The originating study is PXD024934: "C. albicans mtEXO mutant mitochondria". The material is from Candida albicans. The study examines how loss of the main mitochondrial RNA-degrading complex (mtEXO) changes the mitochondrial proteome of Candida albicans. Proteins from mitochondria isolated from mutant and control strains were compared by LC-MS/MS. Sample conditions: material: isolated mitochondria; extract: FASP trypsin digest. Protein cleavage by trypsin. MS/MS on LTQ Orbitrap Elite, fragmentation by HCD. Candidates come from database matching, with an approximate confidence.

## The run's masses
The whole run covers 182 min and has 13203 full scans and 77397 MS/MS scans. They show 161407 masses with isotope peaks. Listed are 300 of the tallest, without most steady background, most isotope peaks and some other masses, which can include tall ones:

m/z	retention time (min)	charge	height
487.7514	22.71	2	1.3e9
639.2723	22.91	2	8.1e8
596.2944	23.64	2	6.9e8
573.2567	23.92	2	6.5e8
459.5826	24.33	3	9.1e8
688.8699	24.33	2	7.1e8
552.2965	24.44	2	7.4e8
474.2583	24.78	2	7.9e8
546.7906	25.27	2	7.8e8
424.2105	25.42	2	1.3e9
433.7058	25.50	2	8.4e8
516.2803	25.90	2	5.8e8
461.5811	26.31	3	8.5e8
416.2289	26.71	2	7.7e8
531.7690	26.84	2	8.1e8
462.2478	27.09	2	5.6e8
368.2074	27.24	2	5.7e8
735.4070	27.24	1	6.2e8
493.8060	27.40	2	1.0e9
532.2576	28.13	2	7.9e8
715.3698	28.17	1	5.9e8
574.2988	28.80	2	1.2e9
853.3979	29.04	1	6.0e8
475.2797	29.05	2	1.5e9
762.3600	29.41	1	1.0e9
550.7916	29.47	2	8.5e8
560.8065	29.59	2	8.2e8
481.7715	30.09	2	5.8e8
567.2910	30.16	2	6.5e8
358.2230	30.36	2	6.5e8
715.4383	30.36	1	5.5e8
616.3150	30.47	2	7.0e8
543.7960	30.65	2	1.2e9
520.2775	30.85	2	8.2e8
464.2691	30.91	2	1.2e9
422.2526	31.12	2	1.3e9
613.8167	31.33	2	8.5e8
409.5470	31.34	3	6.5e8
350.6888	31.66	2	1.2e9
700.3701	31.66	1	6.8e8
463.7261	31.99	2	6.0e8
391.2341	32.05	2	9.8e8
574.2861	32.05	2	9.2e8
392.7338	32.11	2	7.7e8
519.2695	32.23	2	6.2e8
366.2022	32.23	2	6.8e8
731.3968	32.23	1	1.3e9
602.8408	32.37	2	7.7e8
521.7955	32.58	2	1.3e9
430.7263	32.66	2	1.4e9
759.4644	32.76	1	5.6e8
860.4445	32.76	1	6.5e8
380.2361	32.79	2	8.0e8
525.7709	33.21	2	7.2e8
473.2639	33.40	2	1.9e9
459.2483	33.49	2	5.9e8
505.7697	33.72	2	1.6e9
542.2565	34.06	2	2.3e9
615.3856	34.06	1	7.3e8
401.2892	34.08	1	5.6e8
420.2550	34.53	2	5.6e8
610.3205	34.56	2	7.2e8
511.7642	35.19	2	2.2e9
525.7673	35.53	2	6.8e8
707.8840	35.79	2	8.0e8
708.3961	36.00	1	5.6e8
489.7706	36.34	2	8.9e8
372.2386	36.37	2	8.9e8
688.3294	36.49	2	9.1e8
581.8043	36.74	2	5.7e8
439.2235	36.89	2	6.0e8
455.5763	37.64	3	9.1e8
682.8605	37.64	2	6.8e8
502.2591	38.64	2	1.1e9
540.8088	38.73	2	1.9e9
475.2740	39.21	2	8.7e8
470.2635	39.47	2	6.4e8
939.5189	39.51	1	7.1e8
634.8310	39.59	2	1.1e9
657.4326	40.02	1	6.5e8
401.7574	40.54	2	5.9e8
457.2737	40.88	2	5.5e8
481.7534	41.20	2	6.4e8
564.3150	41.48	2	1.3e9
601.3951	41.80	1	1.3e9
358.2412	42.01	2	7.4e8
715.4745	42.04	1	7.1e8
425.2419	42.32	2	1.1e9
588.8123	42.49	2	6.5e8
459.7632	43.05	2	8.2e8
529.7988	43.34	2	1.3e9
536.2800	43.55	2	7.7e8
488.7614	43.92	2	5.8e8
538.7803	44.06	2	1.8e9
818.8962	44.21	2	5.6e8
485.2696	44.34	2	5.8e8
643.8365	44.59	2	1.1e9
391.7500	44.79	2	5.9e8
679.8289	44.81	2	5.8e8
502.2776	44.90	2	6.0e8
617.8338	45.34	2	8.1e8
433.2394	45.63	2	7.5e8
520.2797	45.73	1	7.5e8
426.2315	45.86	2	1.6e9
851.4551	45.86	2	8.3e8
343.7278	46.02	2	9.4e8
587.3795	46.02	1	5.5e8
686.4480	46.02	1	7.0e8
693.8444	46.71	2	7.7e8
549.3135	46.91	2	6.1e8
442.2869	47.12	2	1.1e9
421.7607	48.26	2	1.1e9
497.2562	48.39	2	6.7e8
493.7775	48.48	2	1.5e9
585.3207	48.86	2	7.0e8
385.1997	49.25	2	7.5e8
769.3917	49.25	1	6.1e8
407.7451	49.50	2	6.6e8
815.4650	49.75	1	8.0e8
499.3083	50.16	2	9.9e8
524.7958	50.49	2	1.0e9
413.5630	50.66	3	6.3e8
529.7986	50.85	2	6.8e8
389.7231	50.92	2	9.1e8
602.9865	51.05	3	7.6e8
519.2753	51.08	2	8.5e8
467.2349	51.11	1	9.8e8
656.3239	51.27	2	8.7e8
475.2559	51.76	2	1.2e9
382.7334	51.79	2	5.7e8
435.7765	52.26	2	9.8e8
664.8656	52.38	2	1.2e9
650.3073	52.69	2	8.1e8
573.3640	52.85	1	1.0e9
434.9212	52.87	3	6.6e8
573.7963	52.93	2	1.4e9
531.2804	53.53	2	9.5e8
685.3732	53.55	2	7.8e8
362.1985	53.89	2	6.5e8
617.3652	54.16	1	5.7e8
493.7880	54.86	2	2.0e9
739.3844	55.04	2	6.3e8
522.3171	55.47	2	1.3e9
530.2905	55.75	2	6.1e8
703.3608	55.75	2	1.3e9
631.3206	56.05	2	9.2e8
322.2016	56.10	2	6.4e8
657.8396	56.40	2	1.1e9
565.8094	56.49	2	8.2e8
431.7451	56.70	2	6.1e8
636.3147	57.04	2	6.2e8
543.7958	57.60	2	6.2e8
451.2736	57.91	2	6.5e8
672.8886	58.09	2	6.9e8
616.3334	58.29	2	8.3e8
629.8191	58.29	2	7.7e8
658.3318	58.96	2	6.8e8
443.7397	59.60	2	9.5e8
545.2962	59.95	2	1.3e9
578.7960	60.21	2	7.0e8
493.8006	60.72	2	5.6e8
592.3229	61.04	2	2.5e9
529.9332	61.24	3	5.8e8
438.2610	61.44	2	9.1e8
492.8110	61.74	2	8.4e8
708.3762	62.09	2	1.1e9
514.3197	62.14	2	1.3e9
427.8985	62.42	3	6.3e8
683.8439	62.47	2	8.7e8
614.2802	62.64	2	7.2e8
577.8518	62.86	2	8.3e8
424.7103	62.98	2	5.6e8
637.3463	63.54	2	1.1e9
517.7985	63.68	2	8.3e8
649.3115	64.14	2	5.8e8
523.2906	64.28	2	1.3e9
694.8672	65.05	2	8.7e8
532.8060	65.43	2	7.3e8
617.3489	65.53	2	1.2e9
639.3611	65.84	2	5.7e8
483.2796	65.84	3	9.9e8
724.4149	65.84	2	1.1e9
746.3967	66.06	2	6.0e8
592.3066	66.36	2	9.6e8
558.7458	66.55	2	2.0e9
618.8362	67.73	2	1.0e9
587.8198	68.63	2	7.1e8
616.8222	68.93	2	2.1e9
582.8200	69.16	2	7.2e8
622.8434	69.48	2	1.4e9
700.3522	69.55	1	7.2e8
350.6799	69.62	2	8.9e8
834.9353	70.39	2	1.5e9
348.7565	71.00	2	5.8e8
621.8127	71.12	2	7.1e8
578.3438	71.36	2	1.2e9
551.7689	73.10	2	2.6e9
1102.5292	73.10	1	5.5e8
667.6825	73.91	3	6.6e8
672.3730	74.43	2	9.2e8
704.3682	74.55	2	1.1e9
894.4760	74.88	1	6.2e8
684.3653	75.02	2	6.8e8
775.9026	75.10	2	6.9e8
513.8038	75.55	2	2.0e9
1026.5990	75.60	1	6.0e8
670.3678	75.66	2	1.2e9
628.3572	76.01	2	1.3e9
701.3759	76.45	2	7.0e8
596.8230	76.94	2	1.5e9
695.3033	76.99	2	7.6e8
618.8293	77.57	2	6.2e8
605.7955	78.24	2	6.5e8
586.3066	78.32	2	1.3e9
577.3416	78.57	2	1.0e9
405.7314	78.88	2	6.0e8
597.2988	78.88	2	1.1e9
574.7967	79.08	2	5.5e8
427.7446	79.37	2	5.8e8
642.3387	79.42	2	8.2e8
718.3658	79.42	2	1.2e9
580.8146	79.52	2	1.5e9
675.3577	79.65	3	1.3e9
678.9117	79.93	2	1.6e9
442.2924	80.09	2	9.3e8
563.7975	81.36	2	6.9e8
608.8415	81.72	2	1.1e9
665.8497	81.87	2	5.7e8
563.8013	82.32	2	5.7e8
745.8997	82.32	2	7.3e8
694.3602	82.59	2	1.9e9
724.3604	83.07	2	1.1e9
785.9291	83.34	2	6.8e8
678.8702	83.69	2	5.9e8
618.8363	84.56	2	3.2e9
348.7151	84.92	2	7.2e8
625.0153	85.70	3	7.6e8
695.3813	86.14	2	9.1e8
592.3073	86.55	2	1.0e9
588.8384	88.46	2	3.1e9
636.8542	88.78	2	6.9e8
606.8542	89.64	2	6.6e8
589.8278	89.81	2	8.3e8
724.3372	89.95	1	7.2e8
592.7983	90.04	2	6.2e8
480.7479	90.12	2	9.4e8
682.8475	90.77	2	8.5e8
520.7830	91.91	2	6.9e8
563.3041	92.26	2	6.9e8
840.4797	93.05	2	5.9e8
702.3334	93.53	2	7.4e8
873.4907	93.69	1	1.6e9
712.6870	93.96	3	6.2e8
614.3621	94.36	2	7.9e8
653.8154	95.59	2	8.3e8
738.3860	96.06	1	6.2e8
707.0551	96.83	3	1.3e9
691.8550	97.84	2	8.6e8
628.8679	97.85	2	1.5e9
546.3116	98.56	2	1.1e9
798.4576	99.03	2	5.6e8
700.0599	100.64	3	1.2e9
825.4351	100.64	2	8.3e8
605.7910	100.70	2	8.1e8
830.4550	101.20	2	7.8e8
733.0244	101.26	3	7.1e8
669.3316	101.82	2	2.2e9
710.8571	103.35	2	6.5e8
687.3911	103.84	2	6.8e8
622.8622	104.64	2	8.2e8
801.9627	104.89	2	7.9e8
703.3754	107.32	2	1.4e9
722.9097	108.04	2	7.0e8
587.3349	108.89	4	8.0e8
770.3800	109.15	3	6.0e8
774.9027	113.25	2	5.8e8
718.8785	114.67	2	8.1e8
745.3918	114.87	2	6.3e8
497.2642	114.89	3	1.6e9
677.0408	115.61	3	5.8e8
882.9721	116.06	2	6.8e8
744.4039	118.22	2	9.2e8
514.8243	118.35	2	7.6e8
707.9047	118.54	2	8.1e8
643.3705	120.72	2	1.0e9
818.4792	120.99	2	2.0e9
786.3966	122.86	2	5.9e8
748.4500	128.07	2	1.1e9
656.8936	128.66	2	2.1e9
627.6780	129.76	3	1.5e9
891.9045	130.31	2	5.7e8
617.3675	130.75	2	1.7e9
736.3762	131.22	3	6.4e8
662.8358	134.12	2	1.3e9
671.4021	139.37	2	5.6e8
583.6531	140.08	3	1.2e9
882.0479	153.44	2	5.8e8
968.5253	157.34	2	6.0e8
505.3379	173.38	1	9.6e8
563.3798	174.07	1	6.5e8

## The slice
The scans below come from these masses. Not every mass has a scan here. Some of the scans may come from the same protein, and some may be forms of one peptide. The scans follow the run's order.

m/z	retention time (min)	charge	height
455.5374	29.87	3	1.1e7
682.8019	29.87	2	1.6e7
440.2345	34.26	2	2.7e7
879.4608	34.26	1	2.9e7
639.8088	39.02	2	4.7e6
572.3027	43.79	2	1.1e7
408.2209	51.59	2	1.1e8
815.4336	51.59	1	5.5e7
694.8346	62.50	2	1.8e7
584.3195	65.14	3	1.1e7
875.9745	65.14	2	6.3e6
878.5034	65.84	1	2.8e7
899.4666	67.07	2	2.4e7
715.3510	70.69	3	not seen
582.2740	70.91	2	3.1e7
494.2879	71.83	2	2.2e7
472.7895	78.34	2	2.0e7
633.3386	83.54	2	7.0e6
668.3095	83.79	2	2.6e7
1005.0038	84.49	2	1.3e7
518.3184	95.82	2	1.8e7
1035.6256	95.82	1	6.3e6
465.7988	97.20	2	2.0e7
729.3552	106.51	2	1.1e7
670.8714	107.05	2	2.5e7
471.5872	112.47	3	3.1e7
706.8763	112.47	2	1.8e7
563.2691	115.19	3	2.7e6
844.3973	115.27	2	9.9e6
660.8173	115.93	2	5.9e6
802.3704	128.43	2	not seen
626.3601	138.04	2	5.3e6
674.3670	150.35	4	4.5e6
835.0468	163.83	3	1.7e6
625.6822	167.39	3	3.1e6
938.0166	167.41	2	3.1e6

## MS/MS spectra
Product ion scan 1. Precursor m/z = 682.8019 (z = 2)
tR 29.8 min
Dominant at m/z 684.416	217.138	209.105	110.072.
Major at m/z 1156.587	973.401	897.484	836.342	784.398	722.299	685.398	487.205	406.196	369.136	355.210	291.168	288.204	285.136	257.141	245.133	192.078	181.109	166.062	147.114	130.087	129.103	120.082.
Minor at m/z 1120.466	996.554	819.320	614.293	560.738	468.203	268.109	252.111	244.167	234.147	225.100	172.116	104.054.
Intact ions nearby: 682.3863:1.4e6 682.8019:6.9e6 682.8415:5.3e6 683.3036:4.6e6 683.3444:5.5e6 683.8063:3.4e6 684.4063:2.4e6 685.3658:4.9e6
Top candidate: MLFHNSNDDGSK (confidence 99%)
Explained peaks:
- immonium M, 104.05
- immonium H, 110.07
- immonium F, 120.08
- y1-H2O, 129.10
- y1-NH3, 130.09
- y1, 147.11
- a2, 217.14
- y2, 234.15
- b2, 245.13
- int(HN), 252.11
- int(FH-CO), 257.14
- int(FH), 285.14
- y3, 291.17
- y4, 406.20
- y9^2, 487.21
- y10^2, 560.74
- y7, 722.30
- y8-NH3, 819.32
- y8, 836.34
- y9, 973.40
- y10, 1120.47

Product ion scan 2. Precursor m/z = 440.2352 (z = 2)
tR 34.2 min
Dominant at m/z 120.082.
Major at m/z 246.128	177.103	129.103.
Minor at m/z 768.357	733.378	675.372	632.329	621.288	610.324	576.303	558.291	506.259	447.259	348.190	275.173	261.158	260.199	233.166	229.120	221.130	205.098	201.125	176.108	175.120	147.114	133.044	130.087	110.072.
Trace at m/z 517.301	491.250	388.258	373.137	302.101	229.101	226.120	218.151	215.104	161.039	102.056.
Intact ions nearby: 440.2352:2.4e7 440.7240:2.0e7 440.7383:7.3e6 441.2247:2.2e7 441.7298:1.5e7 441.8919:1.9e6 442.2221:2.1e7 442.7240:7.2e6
Top candidate: GFVEVSNK (confidence 99%)
Explained peaks:
- immonium E, 102.06
- immonium F, 120.08
- y1-H2O, 129.10
- y1-NH3, 130.09
- y1, 147.11
- a2, 177.10
- int(VE-CO), 201.13
- b2, 205.10
- int(VE), 229.12
- y2, 261.16
- y3, 348.19
- y4, 447.26
- y5-H2O, 558.29
- y5, 576.30
- y6, 675.37

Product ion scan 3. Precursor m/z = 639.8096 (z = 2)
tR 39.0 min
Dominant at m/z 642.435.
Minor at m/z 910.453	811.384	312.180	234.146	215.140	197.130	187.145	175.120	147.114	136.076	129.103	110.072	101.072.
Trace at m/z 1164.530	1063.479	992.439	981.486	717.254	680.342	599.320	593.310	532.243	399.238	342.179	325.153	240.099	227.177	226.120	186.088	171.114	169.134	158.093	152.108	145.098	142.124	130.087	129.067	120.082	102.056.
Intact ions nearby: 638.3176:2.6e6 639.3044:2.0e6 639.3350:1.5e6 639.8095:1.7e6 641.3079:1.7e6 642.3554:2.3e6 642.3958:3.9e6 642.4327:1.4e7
Top candidate: LTADDYHDISK isolated at M+1 (confidence 99%)
Explained peaks:
- immonium H, 110.07
- y1-H2O, 129.10
- y1-NH3, 130.09
- immonium Y, 136.08
- y1, 147.11
- a2, 187.15
- b2-H2O, 197.13
- b2, 215.14
- y2, 234.15
- y9^2, 532.24
- y5, 599.32
- y8, 992.44
- y9, 1063.48
- y10, 1164.53

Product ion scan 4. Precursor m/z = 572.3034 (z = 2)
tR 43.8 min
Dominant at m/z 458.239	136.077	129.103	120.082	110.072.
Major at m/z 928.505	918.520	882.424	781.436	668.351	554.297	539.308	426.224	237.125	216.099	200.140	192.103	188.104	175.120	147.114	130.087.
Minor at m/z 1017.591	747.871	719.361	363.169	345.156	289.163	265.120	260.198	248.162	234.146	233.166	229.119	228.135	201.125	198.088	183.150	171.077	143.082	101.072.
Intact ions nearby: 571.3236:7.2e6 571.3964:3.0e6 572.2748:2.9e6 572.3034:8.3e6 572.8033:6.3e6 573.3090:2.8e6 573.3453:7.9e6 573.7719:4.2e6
Top candidate: NTFIEIHNR (confidence 99%)
Explained peaks:
- immonium H, 110.07
- immonium F, 120.08
- y1, 175.12
- a2, 188.10
- b2-H2O, 198.09
- b2, 216.10
- y2, 289.16
- b3-H2O, 345.16
- b3, 363.17
- y3, 426.22
- b4-H2O, 458.24
- y4, 539.31
- y5, 668.35
- y6, 781.44
- y7, 928.51

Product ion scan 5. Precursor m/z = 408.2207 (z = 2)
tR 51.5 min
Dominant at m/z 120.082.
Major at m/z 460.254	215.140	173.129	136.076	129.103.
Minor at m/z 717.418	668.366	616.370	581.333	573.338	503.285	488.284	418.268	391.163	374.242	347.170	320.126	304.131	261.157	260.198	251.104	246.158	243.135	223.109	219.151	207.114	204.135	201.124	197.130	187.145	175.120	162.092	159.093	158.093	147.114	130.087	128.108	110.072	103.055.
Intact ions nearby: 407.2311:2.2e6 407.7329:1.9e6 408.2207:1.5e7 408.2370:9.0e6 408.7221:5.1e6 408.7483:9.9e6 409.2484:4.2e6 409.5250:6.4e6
Top candidate: FSYSALK (confidence 95%)
Explained peaks:
- immonium F, 120.08
- y1-H2O, 129.10
- y1-NH3, 130.09
- immonium Y, 136.08
- y1, 147.11
- y4-NH3^2, 201.12
- a2, 207.11
- int(SY-CO), 223.11
- int(SY), 251.10
- y2, 260.20
- y4, 418.27
- y5, 581.33
- y6, 668.37

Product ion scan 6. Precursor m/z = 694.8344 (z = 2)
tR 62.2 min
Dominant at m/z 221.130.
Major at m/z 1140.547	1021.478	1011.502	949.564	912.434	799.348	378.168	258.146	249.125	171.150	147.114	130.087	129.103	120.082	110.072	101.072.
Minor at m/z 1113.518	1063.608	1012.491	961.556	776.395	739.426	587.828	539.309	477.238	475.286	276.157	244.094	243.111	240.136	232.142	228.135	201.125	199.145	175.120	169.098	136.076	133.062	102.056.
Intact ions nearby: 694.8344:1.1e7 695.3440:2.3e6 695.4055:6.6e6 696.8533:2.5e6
Top candidate: unknown

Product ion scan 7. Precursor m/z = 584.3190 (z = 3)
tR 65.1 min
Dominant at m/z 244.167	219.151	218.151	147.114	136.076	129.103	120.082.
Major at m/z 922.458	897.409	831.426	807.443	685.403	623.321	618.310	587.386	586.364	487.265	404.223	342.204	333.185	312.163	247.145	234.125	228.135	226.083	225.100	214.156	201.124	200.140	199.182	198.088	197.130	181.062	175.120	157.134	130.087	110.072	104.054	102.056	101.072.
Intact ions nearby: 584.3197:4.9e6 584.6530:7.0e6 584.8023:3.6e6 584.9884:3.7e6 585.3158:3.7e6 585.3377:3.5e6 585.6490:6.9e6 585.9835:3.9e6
Top candidate: KIDHEIALNVENIDK (confidence 90%)
Explained peaks:
- immonium E, 102.06
- immonium H, 110.07
- y1-H2O, 129.10
- y1-NH3, 130.09
- y1, 147.11
- b5^2, 312.16
- b7^2, 404.22
- y5, 618.31
- b5, 623.32
- b7, 807.44
- y7, 831.43

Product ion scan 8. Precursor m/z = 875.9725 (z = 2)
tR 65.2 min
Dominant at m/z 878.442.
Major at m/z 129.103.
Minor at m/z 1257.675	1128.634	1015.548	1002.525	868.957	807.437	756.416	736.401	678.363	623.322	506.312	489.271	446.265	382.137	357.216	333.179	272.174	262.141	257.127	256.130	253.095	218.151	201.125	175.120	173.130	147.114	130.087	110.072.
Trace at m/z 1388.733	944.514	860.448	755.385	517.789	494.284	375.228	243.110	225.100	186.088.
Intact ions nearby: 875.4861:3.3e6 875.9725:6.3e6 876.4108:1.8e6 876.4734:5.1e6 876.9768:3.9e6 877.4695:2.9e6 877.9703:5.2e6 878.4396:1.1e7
Same neutral mass as scan 7, at another charge and at about the same time. Shared peaks include that scan's b5, b7 and y1.
Top candidate: KIDHEIALNVENIDK (confidence 99%)
Explained peaks:
- immonium H, 110.07
- y1-H2O, 129.10
- y1-NH3, 130.09
- y1, 147.11
- y2, 262.14
- b3, 357.22
- y3, 375.23
- int(DHE), 382.14
- y4, 489.27
- b9^2, 517.79
- b5, 623.32
- b6, 736.40
- y13^2, 755.39
- b7, 807.44
- y8, 944.51
- y9, 1015.55
- y10, 1128.63
- y11, 1257.68

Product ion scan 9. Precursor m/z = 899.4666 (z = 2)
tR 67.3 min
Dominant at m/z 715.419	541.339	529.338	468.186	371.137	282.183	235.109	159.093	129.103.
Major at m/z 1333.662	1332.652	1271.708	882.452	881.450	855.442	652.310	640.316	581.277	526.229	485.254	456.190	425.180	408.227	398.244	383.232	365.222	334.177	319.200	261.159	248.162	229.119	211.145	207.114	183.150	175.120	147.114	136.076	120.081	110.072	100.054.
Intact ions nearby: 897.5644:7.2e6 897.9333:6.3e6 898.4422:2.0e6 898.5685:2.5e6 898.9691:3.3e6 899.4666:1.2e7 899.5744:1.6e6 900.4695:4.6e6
Top candidate: SEAHTPKPEILDAFNK isolated at M+1 (confidence 80%)
Explained peaks:
- immonium H, 110.07
- immonium F, 120.08
- y1-H2O, 129.10
- y1, 147.11
- y2, 261.16
- y3, 408.23
- b4, 425.18
- b5, 526.23
- y11, 1271.71

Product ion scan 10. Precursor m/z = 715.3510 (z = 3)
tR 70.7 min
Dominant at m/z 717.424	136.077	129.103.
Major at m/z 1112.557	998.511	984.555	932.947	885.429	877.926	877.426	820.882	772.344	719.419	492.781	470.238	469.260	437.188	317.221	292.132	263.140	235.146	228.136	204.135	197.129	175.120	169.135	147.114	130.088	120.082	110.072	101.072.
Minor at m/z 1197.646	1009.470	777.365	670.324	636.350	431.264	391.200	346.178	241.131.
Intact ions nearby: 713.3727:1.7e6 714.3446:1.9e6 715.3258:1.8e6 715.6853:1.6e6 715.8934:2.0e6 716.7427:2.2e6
Top candidate: VYQLSSQSGGKEEDNIFSR (confidence 90%)
Explained peaks:
- immonium Q, 101.07
- immonium F, 120.08
- immonium Y, 136.08
- y1, 175.12
- a2, 235.15
- b2, 263.14
- b3, 391.20
- y5, 636.35
- y14^2, 777.37
- y15^2, 820.88
- y16^2, 877.43
- y16^2 isotope, 877.93
- b17-H2O^2, 932.95
- y8, 1009.47
Probable second peptide in the scan: TRPDGMNIINIGK/2 at m/z 714.89, with y1 147.11, y2 204.14, y3 317.22, y4 431.26, b4 470.24, b7 772.34, b8 885.43, b9 998.51, b10 1112.56

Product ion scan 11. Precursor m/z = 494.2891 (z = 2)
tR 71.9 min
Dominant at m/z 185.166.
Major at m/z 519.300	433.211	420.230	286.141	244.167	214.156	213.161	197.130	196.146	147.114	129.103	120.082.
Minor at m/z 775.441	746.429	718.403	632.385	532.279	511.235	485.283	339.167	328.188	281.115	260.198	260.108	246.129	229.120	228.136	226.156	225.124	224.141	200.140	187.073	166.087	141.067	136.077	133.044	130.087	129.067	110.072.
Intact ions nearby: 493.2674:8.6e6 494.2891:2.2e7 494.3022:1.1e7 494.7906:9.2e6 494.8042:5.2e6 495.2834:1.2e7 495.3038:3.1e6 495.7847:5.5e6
Top candidate: QLNIVC[+57.0215]LK (confidence 99%)
Explained peaks:
- y1-H2O, 129.10
- y1-NH3, 130.09
- immonium C(cam), 133.04
- y1, 147.11
- a2, 214.16
- b2-H2O, 224.14
- b2-NH3, 225.12
- y2, 260.20
- b3-NH3, 339.17
- y3, 420.23
- p-H2O^2, 485.28
- y4, 519.30
- y5, 632.39
- y6, 746.43

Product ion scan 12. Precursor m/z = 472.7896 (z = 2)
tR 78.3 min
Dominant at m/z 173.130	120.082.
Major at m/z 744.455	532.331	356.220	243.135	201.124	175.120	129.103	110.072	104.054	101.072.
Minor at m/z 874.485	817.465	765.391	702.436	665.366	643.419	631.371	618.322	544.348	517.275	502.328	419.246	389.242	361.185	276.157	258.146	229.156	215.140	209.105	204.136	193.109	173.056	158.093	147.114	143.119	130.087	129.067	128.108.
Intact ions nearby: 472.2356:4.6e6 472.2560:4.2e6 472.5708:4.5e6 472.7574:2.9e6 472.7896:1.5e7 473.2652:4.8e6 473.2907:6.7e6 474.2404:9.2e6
Top candidate: TVLEIIEK (confidence 99%)
Explained peaks:
- y1-H2O, 129.10
- y1-NH3, 130.09
- y1, 147.11
- a2, 173.13
- b2, 201.12
- y2-H2O, 258.15
- y2, 276.16
- int(LEI), 356.22
- y3, 389.24
- y4, 502.33
- y5, 631.37
- y6, 744.46
Probable second peptide in the scan: AGDGLLMIR/2 at m/z 473.27, with b2 129.07, y1 175.12, y3 419.25, y4 532.33, y6 702.44, y7 817.47, y8 874.49

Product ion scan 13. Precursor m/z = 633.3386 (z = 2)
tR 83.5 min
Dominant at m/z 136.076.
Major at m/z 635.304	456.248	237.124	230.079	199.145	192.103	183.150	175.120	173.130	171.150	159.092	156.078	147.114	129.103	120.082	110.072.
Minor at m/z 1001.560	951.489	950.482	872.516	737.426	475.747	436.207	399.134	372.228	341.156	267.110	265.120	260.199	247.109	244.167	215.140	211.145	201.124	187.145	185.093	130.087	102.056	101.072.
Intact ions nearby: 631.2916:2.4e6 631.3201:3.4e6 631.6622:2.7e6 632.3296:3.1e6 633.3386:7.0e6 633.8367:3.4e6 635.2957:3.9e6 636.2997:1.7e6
Top candidate: YTEEQLLELK (confidence 90%)
Explained peaks:
- immonium Q, 101.07
- immonium E, 102.06
- y1-H2O, 129.10
- y1-NH3, 130.09
- immonium Y, 136.08
- y1, 147.11
- a2, 237.12
- b2-H2O, 247.11
- y2, 260.20
- b2, 265.12
- y7, 872.52
- y8, 1001.56

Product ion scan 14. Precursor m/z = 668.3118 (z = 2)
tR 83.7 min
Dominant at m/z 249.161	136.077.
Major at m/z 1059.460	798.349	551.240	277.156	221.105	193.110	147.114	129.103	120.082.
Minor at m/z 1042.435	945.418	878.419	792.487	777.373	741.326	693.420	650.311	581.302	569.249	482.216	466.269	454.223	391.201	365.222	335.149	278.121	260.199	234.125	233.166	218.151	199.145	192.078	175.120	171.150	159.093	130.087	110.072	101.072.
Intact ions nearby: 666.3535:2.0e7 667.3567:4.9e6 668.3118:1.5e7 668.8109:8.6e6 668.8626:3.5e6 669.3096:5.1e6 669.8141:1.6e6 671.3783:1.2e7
Top candidate: LYNFGC[+57.0215]DTFAK (confidence 99%)
Explained peaks:
- immonium F, 120.08
- y1-H2O, 129.10
- y1-NH3, 130.09
- immonium Y, 136.08
- y1, 147.11
- y2, 218.15
- a2, 249.16
- b2, 277.16
- y3, 365.22
- b3, 391.20
- y4, 466.27
- y5, 581.30
- y6, 741.33
- y7, 798.35
- y8, 945.42
- y9-NH3, 1042.44
- y9, 1059.46

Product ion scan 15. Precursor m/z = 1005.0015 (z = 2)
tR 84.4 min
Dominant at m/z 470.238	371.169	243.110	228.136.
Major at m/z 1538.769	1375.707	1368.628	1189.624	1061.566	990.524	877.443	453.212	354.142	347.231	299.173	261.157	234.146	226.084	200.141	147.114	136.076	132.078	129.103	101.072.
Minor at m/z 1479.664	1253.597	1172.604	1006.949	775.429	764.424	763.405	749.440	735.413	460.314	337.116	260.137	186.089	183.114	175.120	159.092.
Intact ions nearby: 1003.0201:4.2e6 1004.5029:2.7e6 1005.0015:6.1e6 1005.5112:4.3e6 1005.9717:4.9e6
Top candidate: NQQVYWQALNNSSTINK isolated at M+1 (confidence 99%)
Explained peaks:
- immonium Q, 101.07
- y1-H2O, 129.10
- immonium Y, 136.08
- y1, 147.11
- immonium W, 159.09
- int(QV-CO), 200.14
- b2-NH3, 226.08
- int(QV), 228.14
- b2, 243.11
- y2, 261.16
- int(ALN), 299.17
- b3-NH3, 354.14
- b3, 371.17
- b4-NH3, 453.21
- b4, 470.24
- y7, 763.41
- y8, 877.44
- y9, 990.52
- y10, 1061.57
- y11-NH3, 1172.60
- y11, 1189.62
- y12, 1375.71
- y13, 1538.77

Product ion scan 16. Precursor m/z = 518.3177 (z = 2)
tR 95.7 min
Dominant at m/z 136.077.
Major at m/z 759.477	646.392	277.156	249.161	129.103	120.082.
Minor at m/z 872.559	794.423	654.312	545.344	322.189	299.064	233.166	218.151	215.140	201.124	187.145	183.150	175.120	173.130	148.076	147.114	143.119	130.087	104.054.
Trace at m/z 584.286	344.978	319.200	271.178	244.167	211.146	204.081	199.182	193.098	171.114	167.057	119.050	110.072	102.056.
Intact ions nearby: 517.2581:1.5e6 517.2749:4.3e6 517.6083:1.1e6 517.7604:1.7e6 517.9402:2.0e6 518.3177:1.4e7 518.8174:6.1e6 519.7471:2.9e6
Top candidate: YLITGSLLR (confidence 99%)
Explained peaks:
- immonium Y, 136.08
- int(SL-CO), 173.13
- y1, 175.12
- int(IT-CO), 187.15
- int(SL), 201.12
- int(IT), 215.14
- a2, 249.16
- y2-NH3, 271.18
- b2, 277.16
- y5, 545.34
- y6, 646.39
- y7, 759.48
- y8, 872.56

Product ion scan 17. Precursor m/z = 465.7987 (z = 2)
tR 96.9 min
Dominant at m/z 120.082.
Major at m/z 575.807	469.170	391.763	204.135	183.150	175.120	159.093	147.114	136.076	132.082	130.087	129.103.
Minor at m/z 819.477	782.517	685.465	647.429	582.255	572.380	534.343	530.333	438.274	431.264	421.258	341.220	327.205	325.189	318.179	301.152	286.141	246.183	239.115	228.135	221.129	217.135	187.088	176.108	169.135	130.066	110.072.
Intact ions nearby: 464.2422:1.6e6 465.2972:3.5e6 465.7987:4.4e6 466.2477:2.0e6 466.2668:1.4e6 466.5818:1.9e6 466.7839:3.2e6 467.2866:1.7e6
Top candidate: FPINLVVK isolated at M+1 (confidence 99%)
Explained peaks:
- immonium F, 120.08
- y1-H2O, 129.10
- y1-NH3, 130.09
- y1, 147.11
- a2, 217.14
- y2, 246.18
- int(PIN), 325.19
- int(NLV), 327.21
- int(INL), 341.22
- y7^2, 391.76
- int(PINL), 438.27
- y5, 572.38
- y6, 685.47
- y7, 782.52

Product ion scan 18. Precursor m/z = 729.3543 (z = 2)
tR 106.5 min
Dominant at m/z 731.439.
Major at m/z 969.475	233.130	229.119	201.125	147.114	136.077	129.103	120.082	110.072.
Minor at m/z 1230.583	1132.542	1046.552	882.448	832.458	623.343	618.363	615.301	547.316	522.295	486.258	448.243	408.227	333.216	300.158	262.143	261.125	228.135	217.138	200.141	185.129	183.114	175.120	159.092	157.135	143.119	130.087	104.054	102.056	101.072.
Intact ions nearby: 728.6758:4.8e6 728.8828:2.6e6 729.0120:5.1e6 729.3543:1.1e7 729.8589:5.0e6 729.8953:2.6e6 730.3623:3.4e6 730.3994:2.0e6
Top candidate: LDPYSC[+57.0215]VTFLDK (confidence 99%)
Explained peaks:
- immonium F, 120.08
- y1-H2O, 129.10
- y1-NH3, 130.09
- immonium Y, 136.08
- y1, 147.11
- a2, 201.13
- b2, 229.12
- y2, 262.14
- y4, 522.30
- y10^2, 615.30
- y5, 623.34
- y7, 882.45
- y8, 969.48
- y9, 1132.54

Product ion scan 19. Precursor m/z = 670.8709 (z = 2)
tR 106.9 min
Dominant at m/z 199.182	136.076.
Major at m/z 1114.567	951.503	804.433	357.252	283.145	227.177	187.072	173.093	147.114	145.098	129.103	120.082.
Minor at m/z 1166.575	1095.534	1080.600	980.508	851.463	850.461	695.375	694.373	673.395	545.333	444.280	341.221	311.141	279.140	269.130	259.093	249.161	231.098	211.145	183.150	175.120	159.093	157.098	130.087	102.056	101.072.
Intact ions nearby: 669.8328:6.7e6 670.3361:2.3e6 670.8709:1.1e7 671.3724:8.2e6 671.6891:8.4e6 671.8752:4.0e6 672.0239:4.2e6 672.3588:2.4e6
Top candidate: LIYFMQTSPIK (confidence 99%)
Explained peaks:
- immonium Q, 101.07
- immonium F, 120.08
- y1-H2O, 129.10
- y1-NH3, 130.09
- immonium Y, 136.08
- y1, 147.11
- int(PI-CO), 183.15
- a2, 199.18
- int(PI), 211.15
- b2, 227.18
- int(YF-CO), 283.15
- int(YF), 311.14
- y3, 357.25
- y4, 444.28
- y5, 545.33
- y6, 673.40
- y7, 804.43
- y8, 951.50
- y9, 1114.57

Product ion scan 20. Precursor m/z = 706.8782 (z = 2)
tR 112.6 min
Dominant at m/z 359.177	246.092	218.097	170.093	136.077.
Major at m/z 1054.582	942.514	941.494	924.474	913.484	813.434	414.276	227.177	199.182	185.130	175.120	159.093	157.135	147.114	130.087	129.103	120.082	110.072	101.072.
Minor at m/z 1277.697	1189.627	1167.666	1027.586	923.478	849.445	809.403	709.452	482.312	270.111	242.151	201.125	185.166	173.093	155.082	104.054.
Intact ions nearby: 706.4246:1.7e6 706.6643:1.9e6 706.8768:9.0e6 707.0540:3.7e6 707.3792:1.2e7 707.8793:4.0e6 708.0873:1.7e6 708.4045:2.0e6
Top candidate: NMILQAMEHVVK (confidence 99%)
Explained peaks:
- immonium Q, 101.07
- immonium M, 104.05
- immonium H, 110.07
- y1-H2O, 129.10
- y1-NH3, 130.09
- y1, 147.11
- int(IL-CO), 199.18
- a2, 218.10
- int(IL), 227.18
- int(LQ), 242.15
- b2, 246.09
- b3, 359.18
- y4, 482.31
- y7, 813.43
- y8-H2O, 923.48
- y8-NH3, 924.47
- y8, 941.49
- y9, 1054.58
- y10, 1167.67

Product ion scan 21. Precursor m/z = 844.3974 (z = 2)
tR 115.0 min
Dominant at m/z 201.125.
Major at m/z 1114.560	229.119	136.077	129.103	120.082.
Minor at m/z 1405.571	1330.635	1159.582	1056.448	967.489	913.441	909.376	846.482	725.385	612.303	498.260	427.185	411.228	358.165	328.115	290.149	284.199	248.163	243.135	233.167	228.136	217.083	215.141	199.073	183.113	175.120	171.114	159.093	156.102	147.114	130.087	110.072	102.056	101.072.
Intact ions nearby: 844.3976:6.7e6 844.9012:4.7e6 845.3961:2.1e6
Top candidate: DIESEFNQLNSYTK (confidence 99%)
Explained peaks:
- immonium Q, 101.07
- immonium E, 102.06
- immonium F, 120.08
- y1-H2O, 129.10
- y1-NH3, 130.09
- immonium Y, 136.08
- y1, 147.11
- int(ES-H2O), 199.07
- a2, 201.13
- int(IE-CO), 215.14
- int(ES), 217.08
- int(LN), 228.14
- b2, 229.12
- int(IE), 243.14
- y2, 248.16
- b3, 358.17
- y3, 411.23
- b4-H2O, 427.19
- y4, 498.26
- y5, 612.30
- y6, 725.39
- y8, 967.49
- y9, 1114.56
- y11, 1330.64

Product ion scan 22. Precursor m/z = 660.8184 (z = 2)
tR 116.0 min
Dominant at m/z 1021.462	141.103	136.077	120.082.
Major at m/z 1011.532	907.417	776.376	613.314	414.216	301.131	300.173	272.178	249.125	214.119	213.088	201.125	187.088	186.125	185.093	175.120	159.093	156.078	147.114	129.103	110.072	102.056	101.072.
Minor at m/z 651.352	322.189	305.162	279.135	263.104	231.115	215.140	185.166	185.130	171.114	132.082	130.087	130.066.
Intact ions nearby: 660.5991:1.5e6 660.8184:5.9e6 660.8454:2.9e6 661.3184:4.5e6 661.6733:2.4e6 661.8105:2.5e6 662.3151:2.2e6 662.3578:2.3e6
Top candidate: IWNMYGAYFR (confidence 99%)
Explained peaks:
- immonium F, 120.08
- immonium Y, 136.08
- immonium W, 159.09
- y1, 175.12
- a2, 272.18
- b2, 300.17
- int(WN), 301.13
- y2-NH3, 305.16
- y2, 322.19
- b3, 414.22
- y5, 613.31
- y6, 776.38
- y7, 907.42
- y8, 1021.46

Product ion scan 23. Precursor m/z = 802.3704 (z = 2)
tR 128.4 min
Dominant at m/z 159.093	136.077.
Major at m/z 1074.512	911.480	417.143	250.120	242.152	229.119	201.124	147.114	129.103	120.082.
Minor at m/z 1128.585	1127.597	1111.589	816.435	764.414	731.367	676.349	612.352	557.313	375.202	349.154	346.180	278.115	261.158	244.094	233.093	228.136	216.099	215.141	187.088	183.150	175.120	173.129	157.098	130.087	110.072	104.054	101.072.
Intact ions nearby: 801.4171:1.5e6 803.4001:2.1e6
Top candidate: DDWIDDLNELNNK (confidence 99%)
Explained peaks:
- y1-H2O, 129.10
- y1-NH3, 130.09
- y1, 147.11
- immonium W, 159.09
- y2, 261.16
- y3, 375.20
- b3, 417.14
- y6, 731.37
- y9, 1074.51

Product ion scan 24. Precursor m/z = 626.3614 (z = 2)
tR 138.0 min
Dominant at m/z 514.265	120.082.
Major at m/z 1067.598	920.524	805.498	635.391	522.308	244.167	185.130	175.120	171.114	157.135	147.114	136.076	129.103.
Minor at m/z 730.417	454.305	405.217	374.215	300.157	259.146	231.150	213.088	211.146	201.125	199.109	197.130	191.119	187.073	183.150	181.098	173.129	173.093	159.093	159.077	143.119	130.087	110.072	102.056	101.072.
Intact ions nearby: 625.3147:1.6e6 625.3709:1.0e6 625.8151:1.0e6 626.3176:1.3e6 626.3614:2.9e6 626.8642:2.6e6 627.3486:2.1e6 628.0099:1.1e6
Top candidate: LAFN[+0.9840]GLITFVR (confidence 99%)
Explained peaks:
- immonium F, 120.08
- int(GL-CO), 143.12
- a2, 157.14
- int(GL), 171.11
- y1, 175.12
- b2, 185.13
- y4, 522.31
- y5, 635.39
- b7, 730.42
- y7, 805.50
- y8, 920.52
- y9, 1067.60

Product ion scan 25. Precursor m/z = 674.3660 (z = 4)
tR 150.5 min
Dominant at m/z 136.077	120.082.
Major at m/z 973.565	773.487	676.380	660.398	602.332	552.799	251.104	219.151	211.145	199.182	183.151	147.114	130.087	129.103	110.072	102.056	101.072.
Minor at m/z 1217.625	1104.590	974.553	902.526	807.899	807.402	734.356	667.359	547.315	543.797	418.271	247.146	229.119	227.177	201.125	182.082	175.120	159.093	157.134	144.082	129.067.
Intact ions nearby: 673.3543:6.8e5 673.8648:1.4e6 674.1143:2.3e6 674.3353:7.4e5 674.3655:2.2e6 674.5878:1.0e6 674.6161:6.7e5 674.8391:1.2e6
Top candidate: none found

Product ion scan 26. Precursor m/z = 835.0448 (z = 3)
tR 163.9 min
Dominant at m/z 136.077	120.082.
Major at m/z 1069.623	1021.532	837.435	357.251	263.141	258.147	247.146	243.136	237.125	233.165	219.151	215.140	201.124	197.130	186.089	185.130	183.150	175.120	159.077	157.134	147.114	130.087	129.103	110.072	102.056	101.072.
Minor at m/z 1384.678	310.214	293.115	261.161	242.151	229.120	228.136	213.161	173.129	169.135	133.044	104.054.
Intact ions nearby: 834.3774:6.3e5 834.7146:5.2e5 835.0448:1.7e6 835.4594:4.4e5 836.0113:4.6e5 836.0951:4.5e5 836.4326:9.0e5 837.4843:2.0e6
Top candidate: not identified

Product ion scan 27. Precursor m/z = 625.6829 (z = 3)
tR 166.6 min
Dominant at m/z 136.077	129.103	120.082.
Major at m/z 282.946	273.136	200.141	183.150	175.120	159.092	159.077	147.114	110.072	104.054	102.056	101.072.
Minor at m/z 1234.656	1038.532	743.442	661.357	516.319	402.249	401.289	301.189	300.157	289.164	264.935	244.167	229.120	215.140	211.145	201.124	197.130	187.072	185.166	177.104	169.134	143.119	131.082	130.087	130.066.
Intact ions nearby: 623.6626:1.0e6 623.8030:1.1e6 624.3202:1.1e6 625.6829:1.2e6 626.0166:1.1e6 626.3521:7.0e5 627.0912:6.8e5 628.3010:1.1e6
Top candidate: NWVIKPVYDMLDILR (confidence 90%)
Explained peaks:
- immonium M, 104.05
- immonium Y, 136.08
- immonium W, 159.09
- y1, 175.12
- a2, 273.14
- y3, 401.29
- y4, 516.32
- y8, 1038.53
- y10, 1234.66

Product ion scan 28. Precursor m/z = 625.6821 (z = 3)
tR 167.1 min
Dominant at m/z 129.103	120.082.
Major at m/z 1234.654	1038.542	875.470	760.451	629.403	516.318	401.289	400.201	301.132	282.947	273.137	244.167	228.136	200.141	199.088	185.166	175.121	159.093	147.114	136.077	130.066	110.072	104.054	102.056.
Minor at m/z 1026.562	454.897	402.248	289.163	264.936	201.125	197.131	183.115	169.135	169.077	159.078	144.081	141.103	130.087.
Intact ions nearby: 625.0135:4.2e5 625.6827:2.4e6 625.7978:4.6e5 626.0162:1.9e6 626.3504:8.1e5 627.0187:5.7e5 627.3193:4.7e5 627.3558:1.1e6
The same precursor as scan 27. The peaks in common include that scan's y1, y3, y4, y8 and y10.
Top candidate: NWVIKPVYDMLDILR (confidence 99%)
Explained peaks:
- immonium M, 104.05
- immonium Y, 136.08
- immonium W, 159.09
- y1, 175.12
- a2, 273.14
- b2, 301.13
- b3, 400.20
- y3, 401.29
- y4, 516.32
- y5, 629.40
- y6, 760.45
- y7, 875.47
- y8, 1038.54
- y10, 1234.65

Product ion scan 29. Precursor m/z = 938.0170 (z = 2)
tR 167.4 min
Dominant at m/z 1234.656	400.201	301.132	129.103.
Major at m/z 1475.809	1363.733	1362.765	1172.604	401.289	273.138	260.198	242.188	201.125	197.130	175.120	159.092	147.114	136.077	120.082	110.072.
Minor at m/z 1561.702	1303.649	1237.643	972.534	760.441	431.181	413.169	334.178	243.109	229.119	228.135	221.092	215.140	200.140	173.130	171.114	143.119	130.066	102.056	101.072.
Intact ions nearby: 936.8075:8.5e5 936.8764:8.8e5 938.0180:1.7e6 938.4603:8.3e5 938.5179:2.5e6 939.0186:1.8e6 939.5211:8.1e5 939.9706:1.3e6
The same neutral mass as scan 28, in a different charge state and at about the same time. Shared peaks include scan 28's b2, b3, y1, y3, y6 and y10.
Top candidate: NWVIKPVYDMLDILR (confidence 99%)
Explained peaks:
- immonium Y, 136.08
- immonium W, 159.09
- y1, 175.12
- int(PV), 197.13
- int(LD-CO), 201.13
- int(LD), 229.12
- int(IK), 242.19
- a2, 273.14
- b2, 301.13
- b3, 400.20
- y3, 401.29
- y6, 760.44
- y10, 1234.66
- y11, 1362.77

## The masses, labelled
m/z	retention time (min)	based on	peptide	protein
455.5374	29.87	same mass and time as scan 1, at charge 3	MLFHNSNDDGSK	Nuclear control of ATPase protein 2 (A0A1D8PJP3)
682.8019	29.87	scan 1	MLFHNSNDDGSK	Nuclear control of ATPase protein 2 (A0A1D8PJP3)
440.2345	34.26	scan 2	GFVEVSNK	50S ribosomal protein L35 (A0A1D8PCD7)
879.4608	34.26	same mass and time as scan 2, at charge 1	GFVEVSNK	50S ribosomal protein L35 (A0A1D8PCD7)
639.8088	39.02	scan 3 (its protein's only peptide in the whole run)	LTADDYHDISK isolated at M+1	Mitochondrial distribution and morphology protein 31 (Q5AI66) (rests on one peptide)
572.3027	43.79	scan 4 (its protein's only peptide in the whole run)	NTFIEIHNR	Mitochondrial distribution and morphology protein 31 (Q5AI66) (rests on one peptide)
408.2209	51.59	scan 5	FSYSALK	50S ribosomal protein L35 (A0A1D8PCD7)
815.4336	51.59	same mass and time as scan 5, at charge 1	FSYSALK	50S ribosomal protein L35 (A0A1D8PCD7)
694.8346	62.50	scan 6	not assigned	-
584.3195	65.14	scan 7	KIDHEIALNVENIDK	Nuclear control of ATPase protein 2 (A0A1D8PJP3)
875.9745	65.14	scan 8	KIDHEIALNVENIDK	Nuclear control of ATPase protein 2 (A0A1D8PJP3)
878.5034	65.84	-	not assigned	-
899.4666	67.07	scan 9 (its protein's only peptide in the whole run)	SEAHTPKPEILDAFNK isolated at M+1 (uncertain)	CAF20, if the peptide is right (rests on one peptide)
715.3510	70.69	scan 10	VYQLSSQSGGKEEDNIFSR	Nuclear control of ATPase protein 2 (A0A1D8PJP3)
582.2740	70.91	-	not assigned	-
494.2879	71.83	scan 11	QLNIVC[+57.0215]LK	Nuclear control of ATPase protein 2 (A0A1D8PJP3)
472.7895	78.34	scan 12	TVLEIIEK	Nuclear control of ATPase protein 2 (A0A1D8PJP3)
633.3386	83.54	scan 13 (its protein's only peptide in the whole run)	YTEEQLLELK	CAF20 (rests on one peptide)
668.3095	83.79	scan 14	LYNFGC[+57.0215]DTFAK	Nuclear control of ATPase protein 2 (A0A1D8PJP3)
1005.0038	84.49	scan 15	NQQVYWQALNNSSTINK isolated at M+1	Nuclear control of ATPase protein 2 (A0A1D8PJP3)
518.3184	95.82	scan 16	YLITGSLLR	Nuclear control of ATPase protein 2 (A0A1D8PJP3)
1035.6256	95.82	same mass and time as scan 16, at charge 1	YLITGSLLR	Nuclear control of ATPase protein 2 (A0A1D8PJP3)
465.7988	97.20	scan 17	FPINLVVK isolated at M+1	Nuclear control of ATPase protein 2 (A0A1D8PJP3)
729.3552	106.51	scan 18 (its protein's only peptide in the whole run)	LDPYSC[+57.0215]VTFLDK	UTP5 (rests on one peptide)
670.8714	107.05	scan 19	LIYFMQTSPIK	Nuclear control of ATPase protein 2 (A0A1D8PJP3)
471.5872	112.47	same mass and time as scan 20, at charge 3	NMILQAMEHVVK	Nuclear control of ATPase protein 2 (A0A1D8PJP3)
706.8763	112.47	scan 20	NMILQAMEHVVK	Nuclear control of ATPase protein 2 (A0A1D8PJP3)
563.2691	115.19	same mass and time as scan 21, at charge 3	DIESEFNQLNSYTK	Nuclear control of ATPase protein 2 (A0A1D8PJP3)
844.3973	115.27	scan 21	DIESEFNQLNSYTK	Nuclear control of ATPase protein 2 (A0A1D8PJP3)
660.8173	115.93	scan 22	IWNMYGAYFR	Nuclear control of ATPase protein 2 (A0A1D8PJP3)
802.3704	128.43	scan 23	DDWIDDLNELNNK	Nuclear control of ATPase protein 2 (A0A1D8PJP3)
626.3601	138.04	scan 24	LAFN[+0.9840]GLITFVR	Nuclear control of ATPase protein 2 (A0A1D8PJP3)
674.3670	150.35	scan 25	not assigned	-
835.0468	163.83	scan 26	not assigned	-
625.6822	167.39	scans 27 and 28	NWVIKPVYDMLDILR	Nuclear control of ATPase protein 2 (A0A1D8PJP3)
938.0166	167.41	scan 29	NWVIKPVYDMLDILR	Nuclear control of ATPase protein 2 (A0A1D8PJP3)

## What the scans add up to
- Scans 1, 7, 8, 10, 11, 12, 14, 15, 16, 17, 19, 20, 21, 22, 23, 24, 27, 28 and 29: 16 peptides of Nuclear control of ATPase protein 2 (CAALFM_C303510CA, A0A1D8PJP3). These scans cover residues 28-41, 125-132, 155-193, 197-227, 238-248, 291-298, 306-320, 360-371, 432-446, 515-523, 593-600, 666-678 and 692-701 of its 701 residues.
- Scans 2 and 5: 2 peptides of 50S ribosomal protein L35 (CAALFM_C100980WA, A0A1D8PCD7). These scans cover residues 61-67 and 71-78 of its 89 residues.
- Scans 3 and 4: 2 peptides of Mitochondrial distribution and morphology protein 31 (CAALFM_C102960CA, Q5AI66). These scans cover residues 466-476 and 519-527 of its 595 residues.